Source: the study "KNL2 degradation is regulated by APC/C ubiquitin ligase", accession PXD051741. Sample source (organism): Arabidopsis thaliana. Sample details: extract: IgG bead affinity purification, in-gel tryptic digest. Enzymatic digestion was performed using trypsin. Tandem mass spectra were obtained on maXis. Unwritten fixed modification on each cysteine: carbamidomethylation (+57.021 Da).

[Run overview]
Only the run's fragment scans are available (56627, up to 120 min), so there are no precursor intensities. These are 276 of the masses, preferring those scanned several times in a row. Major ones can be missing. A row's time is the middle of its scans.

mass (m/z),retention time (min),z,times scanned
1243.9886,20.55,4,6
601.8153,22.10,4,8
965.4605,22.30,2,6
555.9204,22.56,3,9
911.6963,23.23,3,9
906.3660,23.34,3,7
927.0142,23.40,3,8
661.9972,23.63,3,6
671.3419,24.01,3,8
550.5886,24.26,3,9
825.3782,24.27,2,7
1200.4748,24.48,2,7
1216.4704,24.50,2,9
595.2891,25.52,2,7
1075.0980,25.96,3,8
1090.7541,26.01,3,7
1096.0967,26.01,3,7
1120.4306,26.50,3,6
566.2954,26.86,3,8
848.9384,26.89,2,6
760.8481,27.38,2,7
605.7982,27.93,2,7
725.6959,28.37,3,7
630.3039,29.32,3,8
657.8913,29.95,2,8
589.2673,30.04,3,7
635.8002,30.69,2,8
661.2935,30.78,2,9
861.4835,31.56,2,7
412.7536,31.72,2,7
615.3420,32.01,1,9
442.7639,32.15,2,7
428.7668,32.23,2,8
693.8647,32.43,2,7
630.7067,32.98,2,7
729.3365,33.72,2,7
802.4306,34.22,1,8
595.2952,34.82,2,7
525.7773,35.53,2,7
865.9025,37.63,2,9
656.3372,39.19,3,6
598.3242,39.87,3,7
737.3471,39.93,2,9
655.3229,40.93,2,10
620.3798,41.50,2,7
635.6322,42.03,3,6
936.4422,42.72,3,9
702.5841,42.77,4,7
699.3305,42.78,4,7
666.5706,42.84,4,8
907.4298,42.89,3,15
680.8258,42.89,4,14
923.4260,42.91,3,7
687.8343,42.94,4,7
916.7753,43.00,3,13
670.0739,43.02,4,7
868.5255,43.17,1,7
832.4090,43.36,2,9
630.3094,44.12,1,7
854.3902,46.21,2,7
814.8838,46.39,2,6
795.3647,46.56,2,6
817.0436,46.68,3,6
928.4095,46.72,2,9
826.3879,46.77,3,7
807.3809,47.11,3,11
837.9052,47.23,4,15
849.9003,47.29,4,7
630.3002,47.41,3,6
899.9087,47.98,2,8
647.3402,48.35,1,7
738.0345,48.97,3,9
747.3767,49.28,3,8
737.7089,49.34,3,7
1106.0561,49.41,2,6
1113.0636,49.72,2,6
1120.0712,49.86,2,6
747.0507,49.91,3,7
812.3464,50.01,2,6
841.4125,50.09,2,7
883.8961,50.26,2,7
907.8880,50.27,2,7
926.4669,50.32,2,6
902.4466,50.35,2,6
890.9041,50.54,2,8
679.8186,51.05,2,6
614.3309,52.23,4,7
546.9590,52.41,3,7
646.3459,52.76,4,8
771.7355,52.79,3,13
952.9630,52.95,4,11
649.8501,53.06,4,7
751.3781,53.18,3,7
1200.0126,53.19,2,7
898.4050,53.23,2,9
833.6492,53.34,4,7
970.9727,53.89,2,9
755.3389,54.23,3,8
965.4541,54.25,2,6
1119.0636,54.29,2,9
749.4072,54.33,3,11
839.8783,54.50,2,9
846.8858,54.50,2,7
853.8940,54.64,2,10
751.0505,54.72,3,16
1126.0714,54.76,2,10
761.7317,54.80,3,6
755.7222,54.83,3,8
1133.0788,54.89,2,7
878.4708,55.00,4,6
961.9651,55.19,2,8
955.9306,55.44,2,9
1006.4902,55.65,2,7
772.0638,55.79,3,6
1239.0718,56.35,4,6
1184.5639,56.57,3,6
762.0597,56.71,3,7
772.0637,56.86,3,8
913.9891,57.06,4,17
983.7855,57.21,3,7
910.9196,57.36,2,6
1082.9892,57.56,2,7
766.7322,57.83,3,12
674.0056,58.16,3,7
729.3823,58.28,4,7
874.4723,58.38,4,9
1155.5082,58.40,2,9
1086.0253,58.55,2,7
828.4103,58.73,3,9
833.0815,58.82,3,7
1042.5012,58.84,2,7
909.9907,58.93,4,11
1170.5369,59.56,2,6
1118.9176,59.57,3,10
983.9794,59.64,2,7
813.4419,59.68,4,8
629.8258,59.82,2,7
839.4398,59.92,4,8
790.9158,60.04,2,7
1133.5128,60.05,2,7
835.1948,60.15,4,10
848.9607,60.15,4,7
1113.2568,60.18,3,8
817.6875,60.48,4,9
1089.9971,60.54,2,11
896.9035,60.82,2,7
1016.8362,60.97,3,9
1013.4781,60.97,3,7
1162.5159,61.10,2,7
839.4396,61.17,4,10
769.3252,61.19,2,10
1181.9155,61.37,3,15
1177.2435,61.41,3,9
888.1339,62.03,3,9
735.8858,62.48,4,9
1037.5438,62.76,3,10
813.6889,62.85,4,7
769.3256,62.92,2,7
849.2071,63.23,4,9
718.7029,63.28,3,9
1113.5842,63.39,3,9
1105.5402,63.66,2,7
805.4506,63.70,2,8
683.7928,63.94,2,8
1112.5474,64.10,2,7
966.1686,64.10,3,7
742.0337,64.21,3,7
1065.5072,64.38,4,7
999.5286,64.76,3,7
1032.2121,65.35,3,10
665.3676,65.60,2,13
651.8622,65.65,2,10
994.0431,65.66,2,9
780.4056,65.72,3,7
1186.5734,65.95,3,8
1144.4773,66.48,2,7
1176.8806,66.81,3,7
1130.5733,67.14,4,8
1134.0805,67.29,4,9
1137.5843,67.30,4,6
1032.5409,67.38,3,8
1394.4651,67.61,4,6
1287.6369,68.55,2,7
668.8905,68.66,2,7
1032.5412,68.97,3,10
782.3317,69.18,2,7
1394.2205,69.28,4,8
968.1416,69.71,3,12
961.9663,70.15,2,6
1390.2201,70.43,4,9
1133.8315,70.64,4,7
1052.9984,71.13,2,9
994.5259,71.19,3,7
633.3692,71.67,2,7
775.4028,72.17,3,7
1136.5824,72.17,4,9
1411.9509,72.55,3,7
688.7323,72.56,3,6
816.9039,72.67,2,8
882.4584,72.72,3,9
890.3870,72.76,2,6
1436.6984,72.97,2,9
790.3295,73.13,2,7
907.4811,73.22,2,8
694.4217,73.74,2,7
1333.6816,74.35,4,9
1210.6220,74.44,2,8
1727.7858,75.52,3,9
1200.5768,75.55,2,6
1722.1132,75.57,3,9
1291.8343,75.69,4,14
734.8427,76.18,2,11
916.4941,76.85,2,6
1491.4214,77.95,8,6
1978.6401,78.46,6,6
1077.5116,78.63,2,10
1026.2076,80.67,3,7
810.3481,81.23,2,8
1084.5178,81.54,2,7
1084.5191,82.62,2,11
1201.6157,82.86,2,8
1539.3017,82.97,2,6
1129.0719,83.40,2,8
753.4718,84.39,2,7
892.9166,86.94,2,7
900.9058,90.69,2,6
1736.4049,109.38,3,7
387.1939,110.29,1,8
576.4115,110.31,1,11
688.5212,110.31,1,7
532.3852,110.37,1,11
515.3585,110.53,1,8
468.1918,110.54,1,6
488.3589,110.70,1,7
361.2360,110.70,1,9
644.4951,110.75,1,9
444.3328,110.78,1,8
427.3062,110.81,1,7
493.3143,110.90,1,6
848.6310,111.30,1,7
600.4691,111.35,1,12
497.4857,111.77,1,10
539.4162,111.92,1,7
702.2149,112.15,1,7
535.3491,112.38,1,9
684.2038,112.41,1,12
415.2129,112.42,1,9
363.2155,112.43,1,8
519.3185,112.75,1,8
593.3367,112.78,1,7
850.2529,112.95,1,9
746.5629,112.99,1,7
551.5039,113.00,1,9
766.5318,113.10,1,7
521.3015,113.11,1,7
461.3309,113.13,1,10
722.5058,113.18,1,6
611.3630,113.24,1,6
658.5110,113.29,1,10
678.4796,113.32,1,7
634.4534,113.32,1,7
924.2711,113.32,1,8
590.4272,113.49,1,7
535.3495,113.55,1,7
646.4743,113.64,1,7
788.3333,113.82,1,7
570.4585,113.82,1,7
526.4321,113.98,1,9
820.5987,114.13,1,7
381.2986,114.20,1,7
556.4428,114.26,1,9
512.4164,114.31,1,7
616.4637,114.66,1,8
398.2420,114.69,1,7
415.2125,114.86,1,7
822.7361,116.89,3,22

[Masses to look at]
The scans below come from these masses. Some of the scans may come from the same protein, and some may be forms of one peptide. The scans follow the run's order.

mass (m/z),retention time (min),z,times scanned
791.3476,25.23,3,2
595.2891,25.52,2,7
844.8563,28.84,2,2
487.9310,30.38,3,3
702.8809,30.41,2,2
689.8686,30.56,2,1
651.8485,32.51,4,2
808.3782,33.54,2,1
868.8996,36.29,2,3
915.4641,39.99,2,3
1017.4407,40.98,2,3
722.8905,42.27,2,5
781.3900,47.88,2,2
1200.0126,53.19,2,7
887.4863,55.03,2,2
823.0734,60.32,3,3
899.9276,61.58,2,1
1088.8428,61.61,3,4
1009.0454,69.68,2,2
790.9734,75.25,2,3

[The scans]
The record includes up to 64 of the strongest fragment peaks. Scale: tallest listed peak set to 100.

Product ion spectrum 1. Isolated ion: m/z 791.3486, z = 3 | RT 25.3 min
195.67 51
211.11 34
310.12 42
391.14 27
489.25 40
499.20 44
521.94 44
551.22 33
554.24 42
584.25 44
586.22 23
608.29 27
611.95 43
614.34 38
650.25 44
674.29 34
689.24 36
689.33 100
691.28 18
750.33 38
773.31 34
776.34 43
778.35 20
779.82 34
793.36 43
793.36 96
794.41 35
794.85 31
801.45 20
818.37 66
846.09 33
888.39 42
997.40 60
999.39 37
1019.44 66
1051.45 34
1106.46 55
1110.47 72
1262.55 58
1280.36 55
Labelled peaks:
y5: 489.25
y7: 689.33
y8: 818.37
y10: 1019.44
y11: 1106.46
y13: 1262.55
b10: 997.40
b10^2+: 499.20
b11: 1110.47
b12^2+: 584.25
b6-18: 551.22
Sequences that fit: {"GGSHETEGNQIGVSNSEAEAEGGR": "probable"}
From: THO complex subunit 1 (THO1, Q93VM9)

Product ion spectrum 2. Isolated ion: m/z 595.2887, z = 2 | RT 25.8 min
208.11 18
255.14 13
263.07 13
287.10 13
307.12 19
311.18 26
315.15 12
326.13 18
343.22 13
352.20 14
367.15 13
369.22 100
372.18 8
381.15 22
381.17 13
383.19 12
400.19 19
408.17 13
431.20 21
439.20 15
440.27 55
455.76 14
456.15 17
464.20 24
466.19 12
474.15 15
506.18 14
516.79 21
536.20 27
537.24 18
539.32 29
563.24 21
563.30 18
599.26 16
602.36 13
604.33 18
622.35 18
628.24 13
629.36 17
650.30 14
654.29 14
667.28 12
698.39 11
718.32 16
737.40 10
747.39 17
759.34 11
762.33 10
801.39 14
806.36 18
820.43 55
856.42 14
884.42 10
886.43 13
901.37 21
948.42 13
Labelled peaks:
y3: 369.22
y5: 539.32
y7: 801.39
y8: 948.42
y2-17: 255.14
y3-17: 352.20
y8-64: 884.42
b8-17: 901.37
Sequences that fit: {"LQM[+15.9949]DM[+15.9949]VAPPR": "secure"}
From: PROP1-like PPR domain-containing protein (At1g19520, A0A654ECT9)

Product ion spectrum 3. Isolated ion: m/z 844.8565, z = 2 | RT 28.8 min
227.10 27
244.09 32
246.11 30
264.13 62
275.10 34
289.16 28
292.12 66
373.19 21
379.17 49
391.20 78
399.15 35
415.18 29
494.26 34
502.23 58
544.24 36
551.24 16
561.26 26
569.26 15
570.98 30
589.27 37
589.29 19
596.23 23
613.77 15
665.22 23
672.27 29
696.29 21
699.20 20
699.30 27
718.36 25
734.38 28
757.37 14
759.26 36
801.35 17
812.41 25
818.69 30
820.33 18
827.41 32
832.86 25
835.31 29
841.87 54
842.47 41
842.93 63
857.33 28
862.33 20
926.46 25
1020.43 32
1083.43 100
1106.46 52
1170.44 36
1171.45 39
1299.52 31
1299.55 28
Labelled peaks:
y6: 857.33
y8: 1083.43
y11^2+: 699.30
b3: 391.20
y9-64: 1106.46
b2-17: 275.10
b4-17: 502.23
b5-17: 589.27
a2: 264.13
Sequences that fit: {"QYVQSPEVM[+15.9949]EM[+15.9949]CR": "probable"}
From: PROP1-like PPR domain-containing protein (At1g19520, A0A654ECT9)

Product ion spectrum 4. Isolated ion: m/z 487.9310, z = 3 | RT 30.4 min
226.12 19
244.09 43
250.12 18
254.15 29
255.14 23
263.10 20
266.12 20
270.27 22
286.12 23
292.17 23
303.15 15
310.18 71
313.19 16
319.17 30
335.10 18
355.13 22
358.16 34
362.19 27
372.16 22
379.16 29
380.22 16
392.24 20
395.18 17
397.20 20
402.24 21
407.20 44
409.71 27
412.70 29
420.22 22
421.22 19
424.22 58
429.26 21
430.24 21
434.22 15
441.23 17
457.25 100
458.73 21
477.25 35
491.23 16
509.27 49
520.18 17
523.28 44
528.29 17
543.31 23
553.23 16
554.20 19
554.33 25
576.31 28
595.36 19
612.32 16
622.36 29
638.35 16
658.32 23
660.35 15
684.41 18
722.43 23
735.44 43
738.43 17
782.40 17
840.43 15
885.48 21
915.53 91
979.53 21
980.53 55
Labelled peaks:
y2: 310.18
y3: 424.22
y4: 523.28
y5: 622.36
y6: 735.44
y8: 979.53
b3: 226.12
b8: 840.43
y2-18: 292.17
y8-64: 915.53
Sequences that fit: {"GPAEKPM[+15.9949]IVVNYK": "secure"}
From: Heat shock 70 kDa protein 3 (HSP70-3, O65719)

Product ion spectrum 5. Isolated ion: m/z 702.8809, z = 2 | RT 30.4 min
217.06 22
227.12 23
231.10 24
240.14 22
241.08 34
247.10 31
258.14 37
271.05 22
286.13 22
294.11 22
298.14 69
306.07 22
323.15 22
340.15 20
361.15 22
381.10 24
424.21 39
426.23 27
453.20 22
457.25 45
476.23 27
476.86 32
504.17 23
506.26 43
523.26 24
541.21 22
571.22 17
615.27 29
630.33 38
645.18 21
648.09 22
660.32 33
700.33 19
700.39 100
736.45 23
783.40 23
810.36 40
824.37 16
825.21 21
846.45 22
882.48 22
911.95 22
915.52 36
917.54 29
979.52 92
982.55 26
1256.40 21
Compared with scan 4, the neutral mass is about 57.02 Da lighter. Recurring here: that scan's y3 and y8. Shifted by that mass: scan 4's b8 to 783.40 (b7 here).
Labelled peaks:
y3: 424.21
y8: 979.52
b3: 298.14
b4: 426.23
b7: 783.40
b8: 882.48
y8-64: 915.52
b5-17: 506.26
Sequences that fit: {"PAEKPM[+15.9949]IVVNYK": "uncertain"}
From: Heat shock 70 kDa protein 3 (HSP70-3, O65719), if the peptide is right

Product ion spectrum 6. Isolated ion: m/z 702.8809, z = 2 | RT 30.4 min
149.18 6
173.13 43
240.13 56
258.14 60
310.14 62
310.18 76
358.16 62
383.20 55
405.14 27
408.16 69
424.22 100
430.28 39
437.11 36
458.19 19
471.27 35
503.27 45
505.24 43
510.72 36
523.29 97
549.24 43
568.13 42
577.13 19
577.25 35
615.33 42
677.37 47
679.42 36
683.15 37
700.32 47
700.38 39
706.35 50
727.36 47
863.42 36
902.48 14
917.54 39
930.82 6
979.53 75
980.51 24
Labelled peaks:
y2: 310.18
y3: 424.22
y8: 979.53
b5: 523.29
b7-18^2+: 383.20
b9-64: 917.54
Sequences that fit: {"PAEKPM[+15.9949]IVVNYK": "uncertain"}
From: Heat shock 70 kDa protein 3 (HSP70-3, O65719), if the peptide is right

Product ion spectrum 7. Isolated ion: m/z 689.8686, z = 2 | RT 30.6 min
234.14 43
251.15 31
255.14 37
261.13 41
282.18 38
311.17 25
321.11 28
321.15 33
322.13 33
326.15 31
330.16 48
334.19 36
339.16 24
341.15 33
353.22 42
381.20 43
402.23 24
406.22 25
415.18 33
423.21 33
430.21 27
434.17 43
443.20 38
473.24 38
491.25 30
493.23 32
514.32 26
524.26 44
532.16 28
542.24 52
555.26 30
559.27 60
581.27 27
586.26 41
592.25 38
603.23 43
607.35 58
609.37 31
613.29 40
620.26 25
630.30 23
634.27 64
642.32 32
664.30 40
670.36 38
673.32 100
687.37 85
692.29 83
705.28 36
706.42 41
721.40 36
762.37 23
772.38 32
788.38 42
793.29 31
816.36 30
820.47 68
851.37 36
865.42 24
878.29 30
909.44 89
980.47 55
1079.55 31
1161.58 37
Labelled peaks:
y5: 559.27
y6: 673.32
y7: 772.38
y8: 909.44
y9: 980.47
y10: 1079.55
b6: 607.35
b7: 706.42
b8: 820.47
b11: 1161.58
y5-17: 542.24
b3-18: 282.18
Sequences that fit: {"VSLVAHVNPEDAK": "secure"}
From: Mediator of RNA polymerase II transcription subunit 17 (MED17, F4K460)

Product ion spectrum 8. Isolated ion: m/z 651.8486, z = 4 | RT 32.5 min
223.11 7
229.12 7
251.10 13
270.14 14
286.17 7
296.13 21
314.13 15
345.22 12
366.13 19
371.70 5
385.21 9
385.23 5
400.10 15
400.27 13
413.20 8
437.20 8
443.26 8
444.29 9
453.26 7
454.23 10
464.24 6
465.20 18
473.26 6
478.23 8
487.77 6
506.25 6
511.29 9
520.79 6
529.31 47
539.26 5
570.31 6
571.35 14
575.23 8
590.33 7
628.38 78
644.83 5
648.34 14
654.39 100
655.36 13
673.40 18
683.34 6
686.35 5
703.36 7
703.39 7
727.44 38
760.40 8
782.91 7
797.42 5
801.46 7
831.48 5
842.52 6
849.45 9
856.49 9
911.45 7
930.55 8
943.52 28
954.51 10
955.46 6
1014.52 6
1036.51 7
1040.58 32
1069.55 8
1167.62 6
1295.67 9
Labelled peaks:
y3: 400.27
y4: 529.31
y5: 628.38
y6: 727.44
y7: 856.49
y8: 943.52
y9: 1040.58
y9^2+: 520.79
y12^2+: 655.36
b2: 251.10
b3: 366.13
b4: 465.20
b9: 955.46
b9^2+: 478.23
b11: 1167.62
b12: 1295.67
b12^2+: 648.34
b15^2+: 782.91
y4-18: 511.29
a2: 223.11
a4: 437.20
internal-EV: 229.12
internal-PTA: 270.14
internal-PSE: 314.13
internal-PSEV: 413.20
internal-PTAPS: 454.23
Sequences that fit: {"YSDVKPAGHLVQPTAPSEVVERPK": "secure"}
From: T23J18.15 (Q9LPY6)

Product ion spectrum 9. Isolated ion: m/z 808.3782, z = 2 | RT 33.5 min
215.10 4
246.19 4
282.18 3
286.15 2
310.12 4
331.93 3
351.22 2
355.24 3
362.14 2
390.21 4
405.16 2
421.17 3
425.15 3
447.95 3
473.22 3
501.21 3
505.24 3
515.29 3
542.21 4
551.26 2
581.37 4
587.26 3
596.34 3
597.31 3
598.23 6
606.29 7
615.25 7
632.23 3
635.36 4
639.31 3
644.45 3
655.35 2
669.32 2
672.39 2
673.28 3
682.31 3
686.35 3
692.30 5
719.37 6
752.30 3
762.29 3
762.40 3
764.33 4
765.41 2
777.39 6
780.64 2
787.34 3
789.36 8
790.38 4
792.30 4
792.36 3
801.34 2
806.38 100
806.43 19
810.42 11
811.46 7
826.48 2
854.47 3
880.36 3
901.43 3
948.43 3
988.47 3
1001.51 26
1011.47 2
Labelled peaks:
y3: 390.21
y4: 505.24
y5: 606.29
y6: 719.37
y9: 1001.51
b4: 501.21
b5: 615.25
y2-17: 286.15
b5-17: 598.23
b8-17: 880.36
a4: 473.22
Sequences that fit: {"WADQNPNALTDSQR": "probable"}
From: THO complex subunit 1 (THO1, Q93VM9)

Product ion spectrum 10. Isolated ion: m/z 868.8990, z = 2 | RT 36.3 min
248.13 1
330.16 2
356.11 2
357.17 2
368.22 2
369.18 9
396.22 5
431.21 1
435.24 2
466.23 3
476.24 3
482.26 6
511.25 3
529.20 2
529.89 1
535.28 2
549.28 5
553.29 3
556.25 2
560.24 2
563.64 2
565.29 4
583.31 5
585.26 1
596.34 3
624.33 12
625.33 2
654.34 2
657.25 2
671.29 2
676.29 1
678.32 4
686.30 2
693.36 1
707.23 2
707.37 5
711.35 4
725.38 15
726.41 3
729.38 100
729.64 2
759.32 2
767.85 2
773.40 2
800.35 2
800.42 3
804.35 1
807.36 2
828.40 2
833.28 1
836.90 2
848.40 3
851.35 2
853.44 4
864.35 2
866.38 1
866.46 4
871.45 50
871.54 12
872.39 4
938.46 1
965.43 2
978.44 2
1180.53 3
Labelled peaks:
y3: 435.24
y4: 549.28
y5: 678.32
y7: 938.46
y9: 1180.53
b6: 671.29
y6-18: 773.40
precursor-64^2+: 836.90
Sequences that fit: {"LAQDENQM[+15.9949]LENM[+15.9949]LR": "probable"}
From: THO complex subunit 1 (THO1, Q93VM9)

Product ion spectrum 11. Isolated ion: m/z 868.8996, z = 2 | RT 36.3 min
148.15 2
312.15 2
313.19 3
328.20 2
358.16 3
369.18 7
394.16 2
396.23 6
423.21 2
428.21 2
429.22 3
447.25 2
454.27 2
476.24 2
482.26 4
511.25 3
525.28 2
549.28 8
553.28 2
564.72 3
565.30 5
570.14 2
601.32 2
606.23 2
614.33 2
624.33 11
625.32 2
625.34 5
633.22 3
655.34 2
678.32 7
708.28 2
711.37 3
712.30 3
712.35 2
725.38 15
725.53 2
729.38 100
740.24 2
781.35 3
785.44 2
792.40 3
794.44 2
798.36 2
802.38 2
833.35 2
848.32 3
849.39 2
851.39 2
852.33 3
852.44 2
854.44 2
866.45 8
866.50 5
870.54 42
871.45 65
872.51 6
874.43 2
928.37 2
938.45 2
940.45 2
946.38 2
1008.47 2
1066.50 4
Same precursor as scan 10 and at about the same time. The peaks in common include that scan's y4, y5 and y7.
Labelled peaks:
y4: 549.28
y5: 678.32
y7: 938.45
y8: 1066.50
b3: 313.19
b4: 428.21
b8: 946.38
b7-18: 781.35
b8-18: 928.37
Sequences that fit: {"LAQDENQM[+15.9949]LENM[+15.9949]LR": "probable"}
From: THO complex subunit 1 (THO1, Q93VM9)

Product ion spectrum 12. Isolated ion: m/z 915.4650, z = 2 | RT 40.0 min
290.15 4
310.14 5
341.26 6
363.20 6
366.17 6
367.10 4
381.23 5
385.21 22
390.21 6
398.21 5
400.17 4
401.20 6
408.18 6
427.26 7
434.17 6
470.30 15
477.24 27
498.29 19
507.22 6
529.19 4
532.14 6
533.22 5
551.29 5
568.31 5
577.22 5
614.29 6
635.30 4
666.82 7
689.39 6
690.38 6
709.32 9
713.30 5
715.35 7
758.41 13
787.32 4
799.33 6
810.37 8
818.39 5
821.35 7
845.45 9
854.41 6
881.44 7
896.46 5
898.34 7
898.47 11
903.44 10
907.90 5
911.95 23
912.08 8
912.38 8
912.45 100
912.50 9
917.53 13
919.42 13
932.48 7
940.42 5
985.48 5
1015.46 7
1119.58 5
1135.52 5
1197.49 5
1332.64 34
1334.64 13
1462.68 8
Labelled peaks:
y3: 390.21
y7: 758.41
y8: 845.45
y9: 932.48
y13: 1332.64
y13^2+: 666.82
b5: 498.29
b9: 898.47
b10: 985.48
Sequences that fit: {"IAALEPESSSSPISATNR": "probable"}
From: Interactor of constitutive active ROPs 3 (ICR3, Q9LSS5)

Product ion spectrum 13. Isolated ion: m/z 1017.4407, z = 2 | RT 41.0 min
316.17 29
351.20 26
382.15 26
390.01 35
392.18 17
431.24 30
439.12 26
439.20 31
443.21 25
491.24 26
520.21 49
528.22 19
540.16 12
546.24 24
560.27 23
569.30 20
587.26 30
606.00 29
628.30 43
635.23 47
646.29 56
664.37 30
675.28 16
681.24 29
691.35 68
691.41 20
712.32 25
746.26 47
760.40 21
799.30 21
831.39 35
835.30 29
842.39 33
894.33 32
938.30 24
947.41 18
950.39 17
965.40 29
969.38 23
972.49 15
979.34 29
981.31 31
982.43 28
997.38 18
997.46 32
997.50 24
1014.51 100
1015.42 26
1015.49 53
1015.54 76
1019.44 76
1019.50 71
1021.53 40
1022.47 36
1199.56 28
Labelled peaks:
y3: 431.24
y4: 560.27
y6: 760.40
y9: 1199.56
b4: 520.21
b5: 635.23
b7: 835.30
Sequences that fit: {"EKM[+15.9949]DDAEFYESLEQQR": "probable"}
From: PROP1-like PPR domain-containing protein (At1g19520, A0A654ECT9)

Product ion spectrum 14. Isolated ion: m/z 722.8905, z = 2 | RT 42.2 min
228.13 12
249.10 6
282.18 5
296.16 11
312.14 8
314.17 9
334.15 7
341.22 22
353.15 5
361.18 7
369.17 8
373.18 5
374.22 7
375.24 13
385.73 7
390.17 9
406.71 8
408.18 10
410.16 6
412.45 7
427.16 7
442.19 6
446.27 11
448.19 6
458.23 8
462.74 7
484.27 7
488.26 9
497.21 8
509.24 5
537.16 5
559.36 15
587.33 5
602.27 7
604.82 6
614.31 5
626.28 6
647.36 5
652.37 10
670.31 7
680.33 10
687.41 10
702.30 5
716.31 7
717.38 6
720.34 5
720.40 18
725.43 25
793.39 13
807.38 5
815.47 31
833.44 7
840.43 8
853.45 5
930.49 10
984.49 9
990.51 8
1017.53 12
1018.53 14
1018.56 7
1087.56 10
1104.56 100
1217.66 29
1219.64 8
Labelled peaks:
y3: 375.24
y4: 446.27
y5: 559.36
y6: 687.41
y7: 815.47
y8: 930.49
y9: 1017.53
y10: 1104.56
y11: 1217.66
b2: 228.13
b3: 341.22
y10-17: 1087.56
y9 M+1: 1018.53
Sequences that fit: {"NLLSSDQQLAVTR": "secure"}
From: SEC1 family transport protein SLY1 (SLY1, Q9SL48)

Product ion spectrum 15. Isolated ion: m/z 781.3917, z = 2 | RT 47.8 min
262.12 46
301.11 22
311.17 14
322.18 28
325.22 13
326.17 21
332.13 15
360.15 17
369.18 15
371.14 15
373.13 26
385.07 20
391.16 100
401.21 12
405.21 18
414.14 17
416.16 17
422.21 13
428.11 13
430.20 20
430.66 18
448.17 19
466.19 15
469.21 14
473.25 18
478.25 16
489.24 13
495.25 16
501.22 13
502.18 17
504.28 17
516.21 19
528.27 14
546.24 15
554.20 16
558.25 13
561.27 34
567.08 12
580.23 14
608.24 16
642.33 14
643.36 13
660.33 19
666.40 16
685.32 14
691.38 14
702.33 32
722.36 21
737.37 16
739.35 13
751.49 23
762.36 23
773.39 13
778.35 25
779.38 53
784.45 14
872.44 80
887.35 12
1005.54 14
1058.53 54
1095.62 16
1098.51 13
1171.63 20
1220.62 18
Labelled peaks:
y2: 322.18
y5: 702.33
y7: 872.44
y9: 1058.53
y10: 1171.63
b2: 262.12
b3: 391.16
y11-17^2+: 642.33
b12-18^2+: 685.32
Sequences that fit: {"NFELSVGIQHDFR": "secure"}
From: SEC1 family transport protein SLY1 (SLY1, Q9SL48)

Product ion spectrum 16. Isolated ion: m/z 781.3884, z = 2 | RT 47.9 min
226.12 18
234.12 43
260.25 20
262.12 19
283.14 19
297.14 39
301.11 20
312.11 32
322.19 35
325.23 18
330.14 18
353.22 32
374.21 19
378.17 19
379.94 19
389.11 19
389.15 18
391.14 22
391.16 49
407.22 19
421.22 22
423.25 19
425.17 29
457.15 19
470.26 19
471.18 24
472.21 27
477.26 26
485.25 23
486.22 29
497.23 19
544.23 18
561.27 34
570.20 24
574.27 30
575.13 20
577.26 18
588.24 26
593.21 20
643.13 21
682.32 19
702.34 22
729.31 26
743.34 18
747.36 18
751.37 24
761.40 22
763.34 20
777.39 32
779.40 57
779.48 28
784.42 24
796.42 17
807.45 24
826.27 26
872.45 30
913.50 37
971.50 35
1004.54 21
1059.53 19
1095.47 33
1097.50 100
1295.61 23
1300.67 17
The same precursor as scan 15 and at about the same time. Recurring here: scan 15's b2, b3, y2, y5 and y7.
Labelled peaks:
y2: 322.19
y4: 574.27
y5: 702.34
y7: 872.45
y8: 971.50
y11: 1300.67
b2: 262.12
b3: 391.16
b7: 747.36
a2: 234.12
Sequences that fit: {"NFELSVGIQHDFR": "secure"}
From: SEC1 family transport protein SLY1 (SLY1, Q9SL48)

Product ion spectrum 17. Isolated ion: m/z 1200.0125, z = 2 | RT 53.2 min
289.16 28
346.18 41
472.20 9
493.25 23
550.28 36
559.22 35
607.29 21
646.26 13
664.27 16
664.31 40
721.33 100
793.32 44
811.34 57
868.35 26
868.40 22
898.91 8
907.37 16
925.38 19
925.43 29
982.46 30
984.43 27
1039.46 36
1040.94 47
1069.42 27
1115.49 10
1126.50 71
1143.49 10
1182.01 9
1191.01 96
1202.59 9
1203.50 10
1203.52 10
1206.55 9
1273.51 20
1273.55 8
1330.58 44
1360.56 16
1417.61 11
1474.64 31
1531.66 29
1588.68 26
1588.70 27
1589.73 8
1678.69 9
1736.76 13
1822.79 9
Labelled peaks:
y3: 289.16
y4: 346.18
y5: 493.25
y6: 550.28
y7: 607.29
y8: 664.31
y9: 721.33
y10: 868.40
y11: 925.43
y12: 982.46
y13: 1039.46
y14: 1126.50
y15: 1273.55
y16: 1330.58
y17: 1417.61
y18: 1474.64
y19: 1531.66
y20: 1588.70
y22: 1822.79
y26^2+: 1040.94
b9: 664.27
b10: 811.34
b11: 868.35
b12: 925.38
b14: 1069.42
b16: 1273.51
b17: 1360.56
b21: 1678.69
b7-18: 472.20
b8-18: 559.22
b9-18: 646.26
b10-18: 793.32
b12-18: 907.37
precursor-18^2+: 1191.01
Sequences that fit: {"GGGFGGGSSFGGGSGFSGGGFGGGGFGGGR": "secure"}
From: Keratin, type II cytoskeletal 2 epidermal (KRT2, P35908, Homo sapiens) (or a close relative), a common contaminant

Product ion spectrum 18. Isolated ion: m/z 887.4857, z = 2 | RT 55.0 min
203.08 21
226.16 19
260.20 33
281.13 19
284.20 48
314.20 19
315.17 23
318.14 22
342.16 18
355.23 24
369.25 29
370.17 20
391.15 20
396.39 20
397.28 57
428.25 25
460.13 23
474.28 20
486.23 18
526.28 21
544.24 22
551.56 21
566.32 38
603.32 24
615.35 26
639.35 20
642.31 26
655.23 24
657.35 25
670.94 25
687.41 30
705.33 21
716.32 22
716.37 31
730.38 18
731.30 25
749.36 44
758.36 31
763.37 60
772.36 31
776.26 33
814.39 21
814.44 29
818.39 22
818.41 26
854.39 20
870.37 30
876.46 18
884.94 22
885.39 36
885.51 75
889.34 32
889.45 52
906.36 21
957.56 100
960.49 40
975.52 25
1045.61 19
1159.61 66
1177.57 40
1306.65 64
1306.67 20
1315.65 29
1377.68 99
Labelled peaks:
y2: 260.20
y9: 957.56
y11: 1159.61
y12: 1306.65
y13: 1377.68
b3: 284.20
b4: 397.28
b6: 615.35
b7: 730.38
Sequences that fit: {"ALVLAM[+15.9949]DSPTAESLVLK": "probable"}
From: MA3 DOMAIN-CONTAINING TRANSLATION REGULATORY FACTOR 1 (MRF1, Q94BR1)

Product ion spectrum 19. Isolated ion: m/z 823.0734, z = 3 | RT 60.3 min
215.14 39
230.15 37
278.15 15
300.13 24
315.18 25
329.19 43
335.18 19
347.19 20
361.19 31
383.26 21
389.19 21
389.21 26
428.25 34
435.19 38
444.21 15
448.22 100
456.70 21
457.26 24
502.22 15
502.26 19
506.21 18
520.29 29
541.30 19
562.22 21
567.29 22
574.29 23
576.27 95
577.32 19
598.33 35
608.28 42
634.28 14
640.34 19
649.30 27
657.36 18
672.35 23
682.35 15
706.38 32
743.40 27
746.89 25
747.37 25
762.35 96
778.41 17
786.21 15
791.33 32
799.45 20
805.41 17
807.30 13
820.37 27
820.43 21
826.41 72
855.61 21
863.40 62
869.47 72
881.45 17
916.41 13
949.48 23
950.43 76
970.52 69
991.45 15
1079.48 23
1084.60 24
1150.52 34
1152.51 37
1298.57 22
Labelled peaks:
y3: 361.19
y4: 448.22
y5: 576.27
y6: 762.35
y7: 863.40
y8: 950.43
y9: 1079.48
y10: 1150.52
y11^2+: 649.30
b2: 230.15
b9: 869.47
b10: 970.52
internal-SFAE: 435.19
Sequences that fit: {"TKPDGTLGVTISFAESTWQSADR": "secure"}
From: Protein TOC75-3, chloroplastic (TOC75-3, Q9STE8)

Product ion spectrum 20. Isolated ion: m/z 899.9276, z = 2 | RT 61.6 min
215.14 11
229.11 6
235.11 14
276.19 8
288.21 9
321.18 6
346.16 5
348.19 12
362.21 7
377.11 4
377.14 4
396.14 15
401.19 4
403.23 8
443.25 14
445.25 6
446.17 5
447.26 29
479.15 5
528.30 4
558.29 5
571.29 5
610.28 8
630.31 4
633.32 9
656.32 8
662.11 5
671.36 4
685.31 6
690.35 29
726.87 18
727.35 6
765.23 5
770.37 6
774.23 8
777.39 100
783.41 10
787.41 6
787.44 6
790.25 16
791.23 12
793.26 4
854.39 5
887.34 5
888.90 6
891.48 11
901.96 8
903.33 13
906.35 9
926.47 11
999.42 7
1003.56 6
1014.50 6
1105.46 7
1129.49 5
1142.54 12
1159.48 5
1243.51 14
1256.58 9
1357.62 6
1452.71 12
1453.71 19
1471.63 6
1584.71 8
Labelled peaks:
y3: 396.14
y5: 610.28
y10: 1243.51
y12: 1471.63
y13: 1584.71
b2: 215.14
b4: 443.25
b6: 671.36
Sequences that fit: {"TLLDIDNTRM[+15.9949]TLDDF": "favoured"}
From: Keratin, type I cytoskeletal 9 (KRT9, P35527, Homo sapiens) (or a close relative), a common contaminant, if the peptide is right

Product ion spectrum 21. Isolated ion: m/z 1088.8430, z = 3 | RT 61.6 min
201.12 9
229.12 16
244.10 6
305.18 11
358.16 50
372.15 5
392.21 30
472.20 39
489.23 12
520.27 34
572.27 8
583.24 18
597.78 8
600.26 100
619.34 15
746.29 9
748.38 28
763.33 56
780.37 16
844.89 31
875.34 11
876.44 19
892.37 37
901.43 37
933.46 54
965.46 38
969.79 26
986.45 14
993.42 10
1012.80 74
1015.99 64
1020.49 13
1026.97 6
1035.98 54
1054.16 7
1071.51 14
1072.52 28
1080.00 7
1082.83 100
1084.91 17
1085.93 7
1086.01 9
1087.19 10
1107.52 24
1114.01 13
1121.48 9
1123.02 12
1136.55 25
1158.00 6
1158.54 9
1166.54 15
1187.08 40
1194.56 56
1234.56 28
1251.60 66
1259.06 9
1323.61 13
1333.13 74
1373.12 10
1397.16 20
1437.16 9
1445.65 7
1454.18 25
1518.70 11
Labelled peaks:
y3: 305.18
y4: 392.21
y5: 520.27
y6: 619.34
y7: 748.38
y8: 876.44
y9: 933.46
y10: 1020.49
y11: 1107.52
y12: 1194.56
y12^2+: 597.78
y15^2+: 780.37
y16^2+: 844.89
y17^2+: 901.43
y18^2+: 965.46
y19^2+: 1015.99
y20^2+: 1072.52
y21^2+: 1136.55
y22^2+: 1187.08
y23^2+: 1251.60
y24^2+: 1333.13
y25^2+: 1397.16
y26^2+: 1454.18
y26^3+: 969.79
y27^2+: 1518.70
y27^3+: 1012.80
b2: 229.12
b3: 358.16
b4: 472.20
b5: 600.26
b6: 763.33
b7: 892.37
b8: 993.42
b9: 1121.48
b10: 1234.56
b16^2+: 986.45
b17^2+: 1035.98
b19^2+: 1123.02
b20^2+: 1166.54
b22^2+: 1259.06
b23^2+: 1323.61
b24^2+: 1373.12
b25^2+: 1437.16
b5-17: 583.24
b6-17: 746.29
b7-17: 875.34
b12-18: 1445.65
b17-18^2+: 1026.97
b19-18^2+: 1114.01
b20-17^2+: 1158.00
a2: 201.12
a5: 572.27
precursor-18^3+: 1082.83
internal-ENQ: 372.15
Sequences that fit: {"DIENQYETQITQIEHEVSSSGQEVQSSAK": "secure"}
From: Keratin, type I cytoskeletal 9 (KRT9, P35527, Homo sapiens) (or a close relative), a common contaminant

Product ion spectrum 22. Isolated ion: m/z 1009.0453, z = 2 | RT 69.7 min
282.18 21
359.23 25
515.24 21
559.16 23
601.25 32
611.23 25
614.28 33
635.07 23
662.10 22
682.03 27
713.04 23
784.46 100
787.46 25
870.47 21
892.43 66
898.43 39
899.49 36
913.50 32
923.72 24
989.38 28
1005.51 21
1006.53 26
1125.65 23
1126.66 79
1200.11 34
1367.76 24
Labelled peaks:
y7: 892.43
y8: 1005.51
b7: 784.46
b8: 899.49
b10: 1125.65
b12: 1367.76
Sequences that fit: {"VELQSKVDLLNQEIEFL": "probable"}
From: Keratin, type II cytoskeletal 2 epidermal (KRT2, P35908, Homo sapiens) (or a close relative), a common contaminant

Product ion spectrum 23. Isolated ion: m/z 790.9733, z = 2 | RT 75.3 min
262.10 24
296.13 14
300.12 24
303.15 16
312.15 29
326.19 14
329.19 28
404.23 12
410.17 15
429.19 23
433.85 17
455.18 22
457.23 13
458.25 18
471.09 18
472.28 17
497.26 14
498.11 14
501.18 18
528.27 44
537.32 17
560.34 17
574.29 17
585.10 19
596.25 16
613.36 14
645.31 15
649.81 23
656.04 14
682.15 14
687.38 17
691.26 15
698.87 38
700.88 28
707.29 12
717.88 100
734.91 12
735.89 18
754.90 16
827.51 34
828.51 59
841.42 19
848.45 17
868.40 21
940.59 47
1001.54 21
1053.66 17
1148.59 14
Labelled peaks:
y7: 827.51
y8: 940.59
y9: 1053.66
b5: 528.27
Sequences that fit: {"AIVDEILPPVFLVR": "uncertain"}
From: MA3 DOMAIN-CONTAINING TRANSLATION REGULATORY FACTOR 1 (MRF1, Q94BR1), if the peptide is right

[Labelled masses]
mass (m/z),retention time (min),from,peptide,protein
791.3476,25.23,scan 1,GGSHETEGNQIGVSNSEAEAEGGR,THO1
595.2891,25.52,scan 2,LQM[+15.9949]DM[+15.9949]VAPPR,PROP1-like PPR domain-containing protein (A0A654ECT9)
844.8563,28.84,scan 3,QYVQSPEVM[+15.9949]EM[+15.9949]CR,PROP1-like PPR domain-containing protein (A0A654ECT9)
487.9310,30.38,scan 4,GPAEKPM[+15.9949]IVVNYK,HSP70-3
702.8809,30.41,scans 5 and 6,PAEKPM[+15.9949]IVVNYK (uncertain),"HSP70-3, if the peptide is right"
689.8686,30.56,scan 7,VSLVAHVNPEDAK,MED17
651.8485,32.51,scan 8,YSDVKPAGHLVQPTAPSEVVERPK,T23J18.15 (Q9LPY6)
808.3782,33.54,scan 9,WADQNPNALTDSQR,THO1
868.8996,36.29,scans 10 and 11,LAQDENQM[+15.9949]LENM[+15.9949]LR,THO1
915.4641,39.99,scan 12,IAALEPESSSSPISATNR,ICR3
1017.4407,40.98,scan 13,EKM[+15.9949]DDAEFYESLEQQR,PROP1-like PPR domain-containing protein (A0A654ECT9)
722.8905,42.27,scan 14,NLLSSDQQLAVTR,SLY1
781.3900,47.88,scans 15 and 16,NFELSVGIQHDFR,SLY1
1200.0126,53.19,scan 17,GGGFGGGSSFGGGSGFSGGGFGGGGFGGGR,"KRT2 of Homo sapiens (or a close relative), a contaminant"
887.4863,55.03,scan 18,ALVLAM[+15.9949]DSPTAESLVLK,MRF1
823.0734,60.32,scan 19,TKPDGTLGVTISFAESTWQSADR,TOC75-3
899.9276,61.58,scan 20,TLLDIDNTRM[+15.9949]TLDDF (uncertain),"KRT9 of Homo sapiens (or a close relative), a contaminant, if the peptide is right"
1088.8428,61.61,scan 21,DIENQYETQITQIEHEVSSSGQEVQSSAK,"KRT9 of Homo sapiens (or a close relative), a contaminant"
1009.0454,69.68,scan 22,VELQSKVDLLNQEIEFL,"KRT2 of Homo sapiens (or a close relative), a contaminant"
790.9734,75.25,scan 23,AIVDEILPPVFLVR (uncertain),"MRF1, if the peptide is right"

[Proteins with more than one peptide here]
- Scans 1, 9, 10 and 11: 3 peptides of THO complex subunit 1 (THO1, Q93VM9). These scans cover residues 34-47, 409-422 and 516-539 of its 599 residues.
- Scans 2, 3 and 13: 3 peptides of PROP1-like PPR domain-containing protein (At1g19520, A0A654ECT9). These scans cover residues 188-200, 222-237 and 702-711 of its 725 residues.
- Scans 14, 15 and 16: 2 peptides of SEC1 family transport protein SLY1 (SLY1, Q9SL48). These scans cover residues 248-260 and 505-517 of its 627 residues.
- Scans 17 and 22: 2 peptides of Keratin, type II cytoskeletal 2 epidermal (KRT2, P35908, Homo sapiens), a common contaminant. These scans cover residues 93-122 and 297-313 of its 639 residues.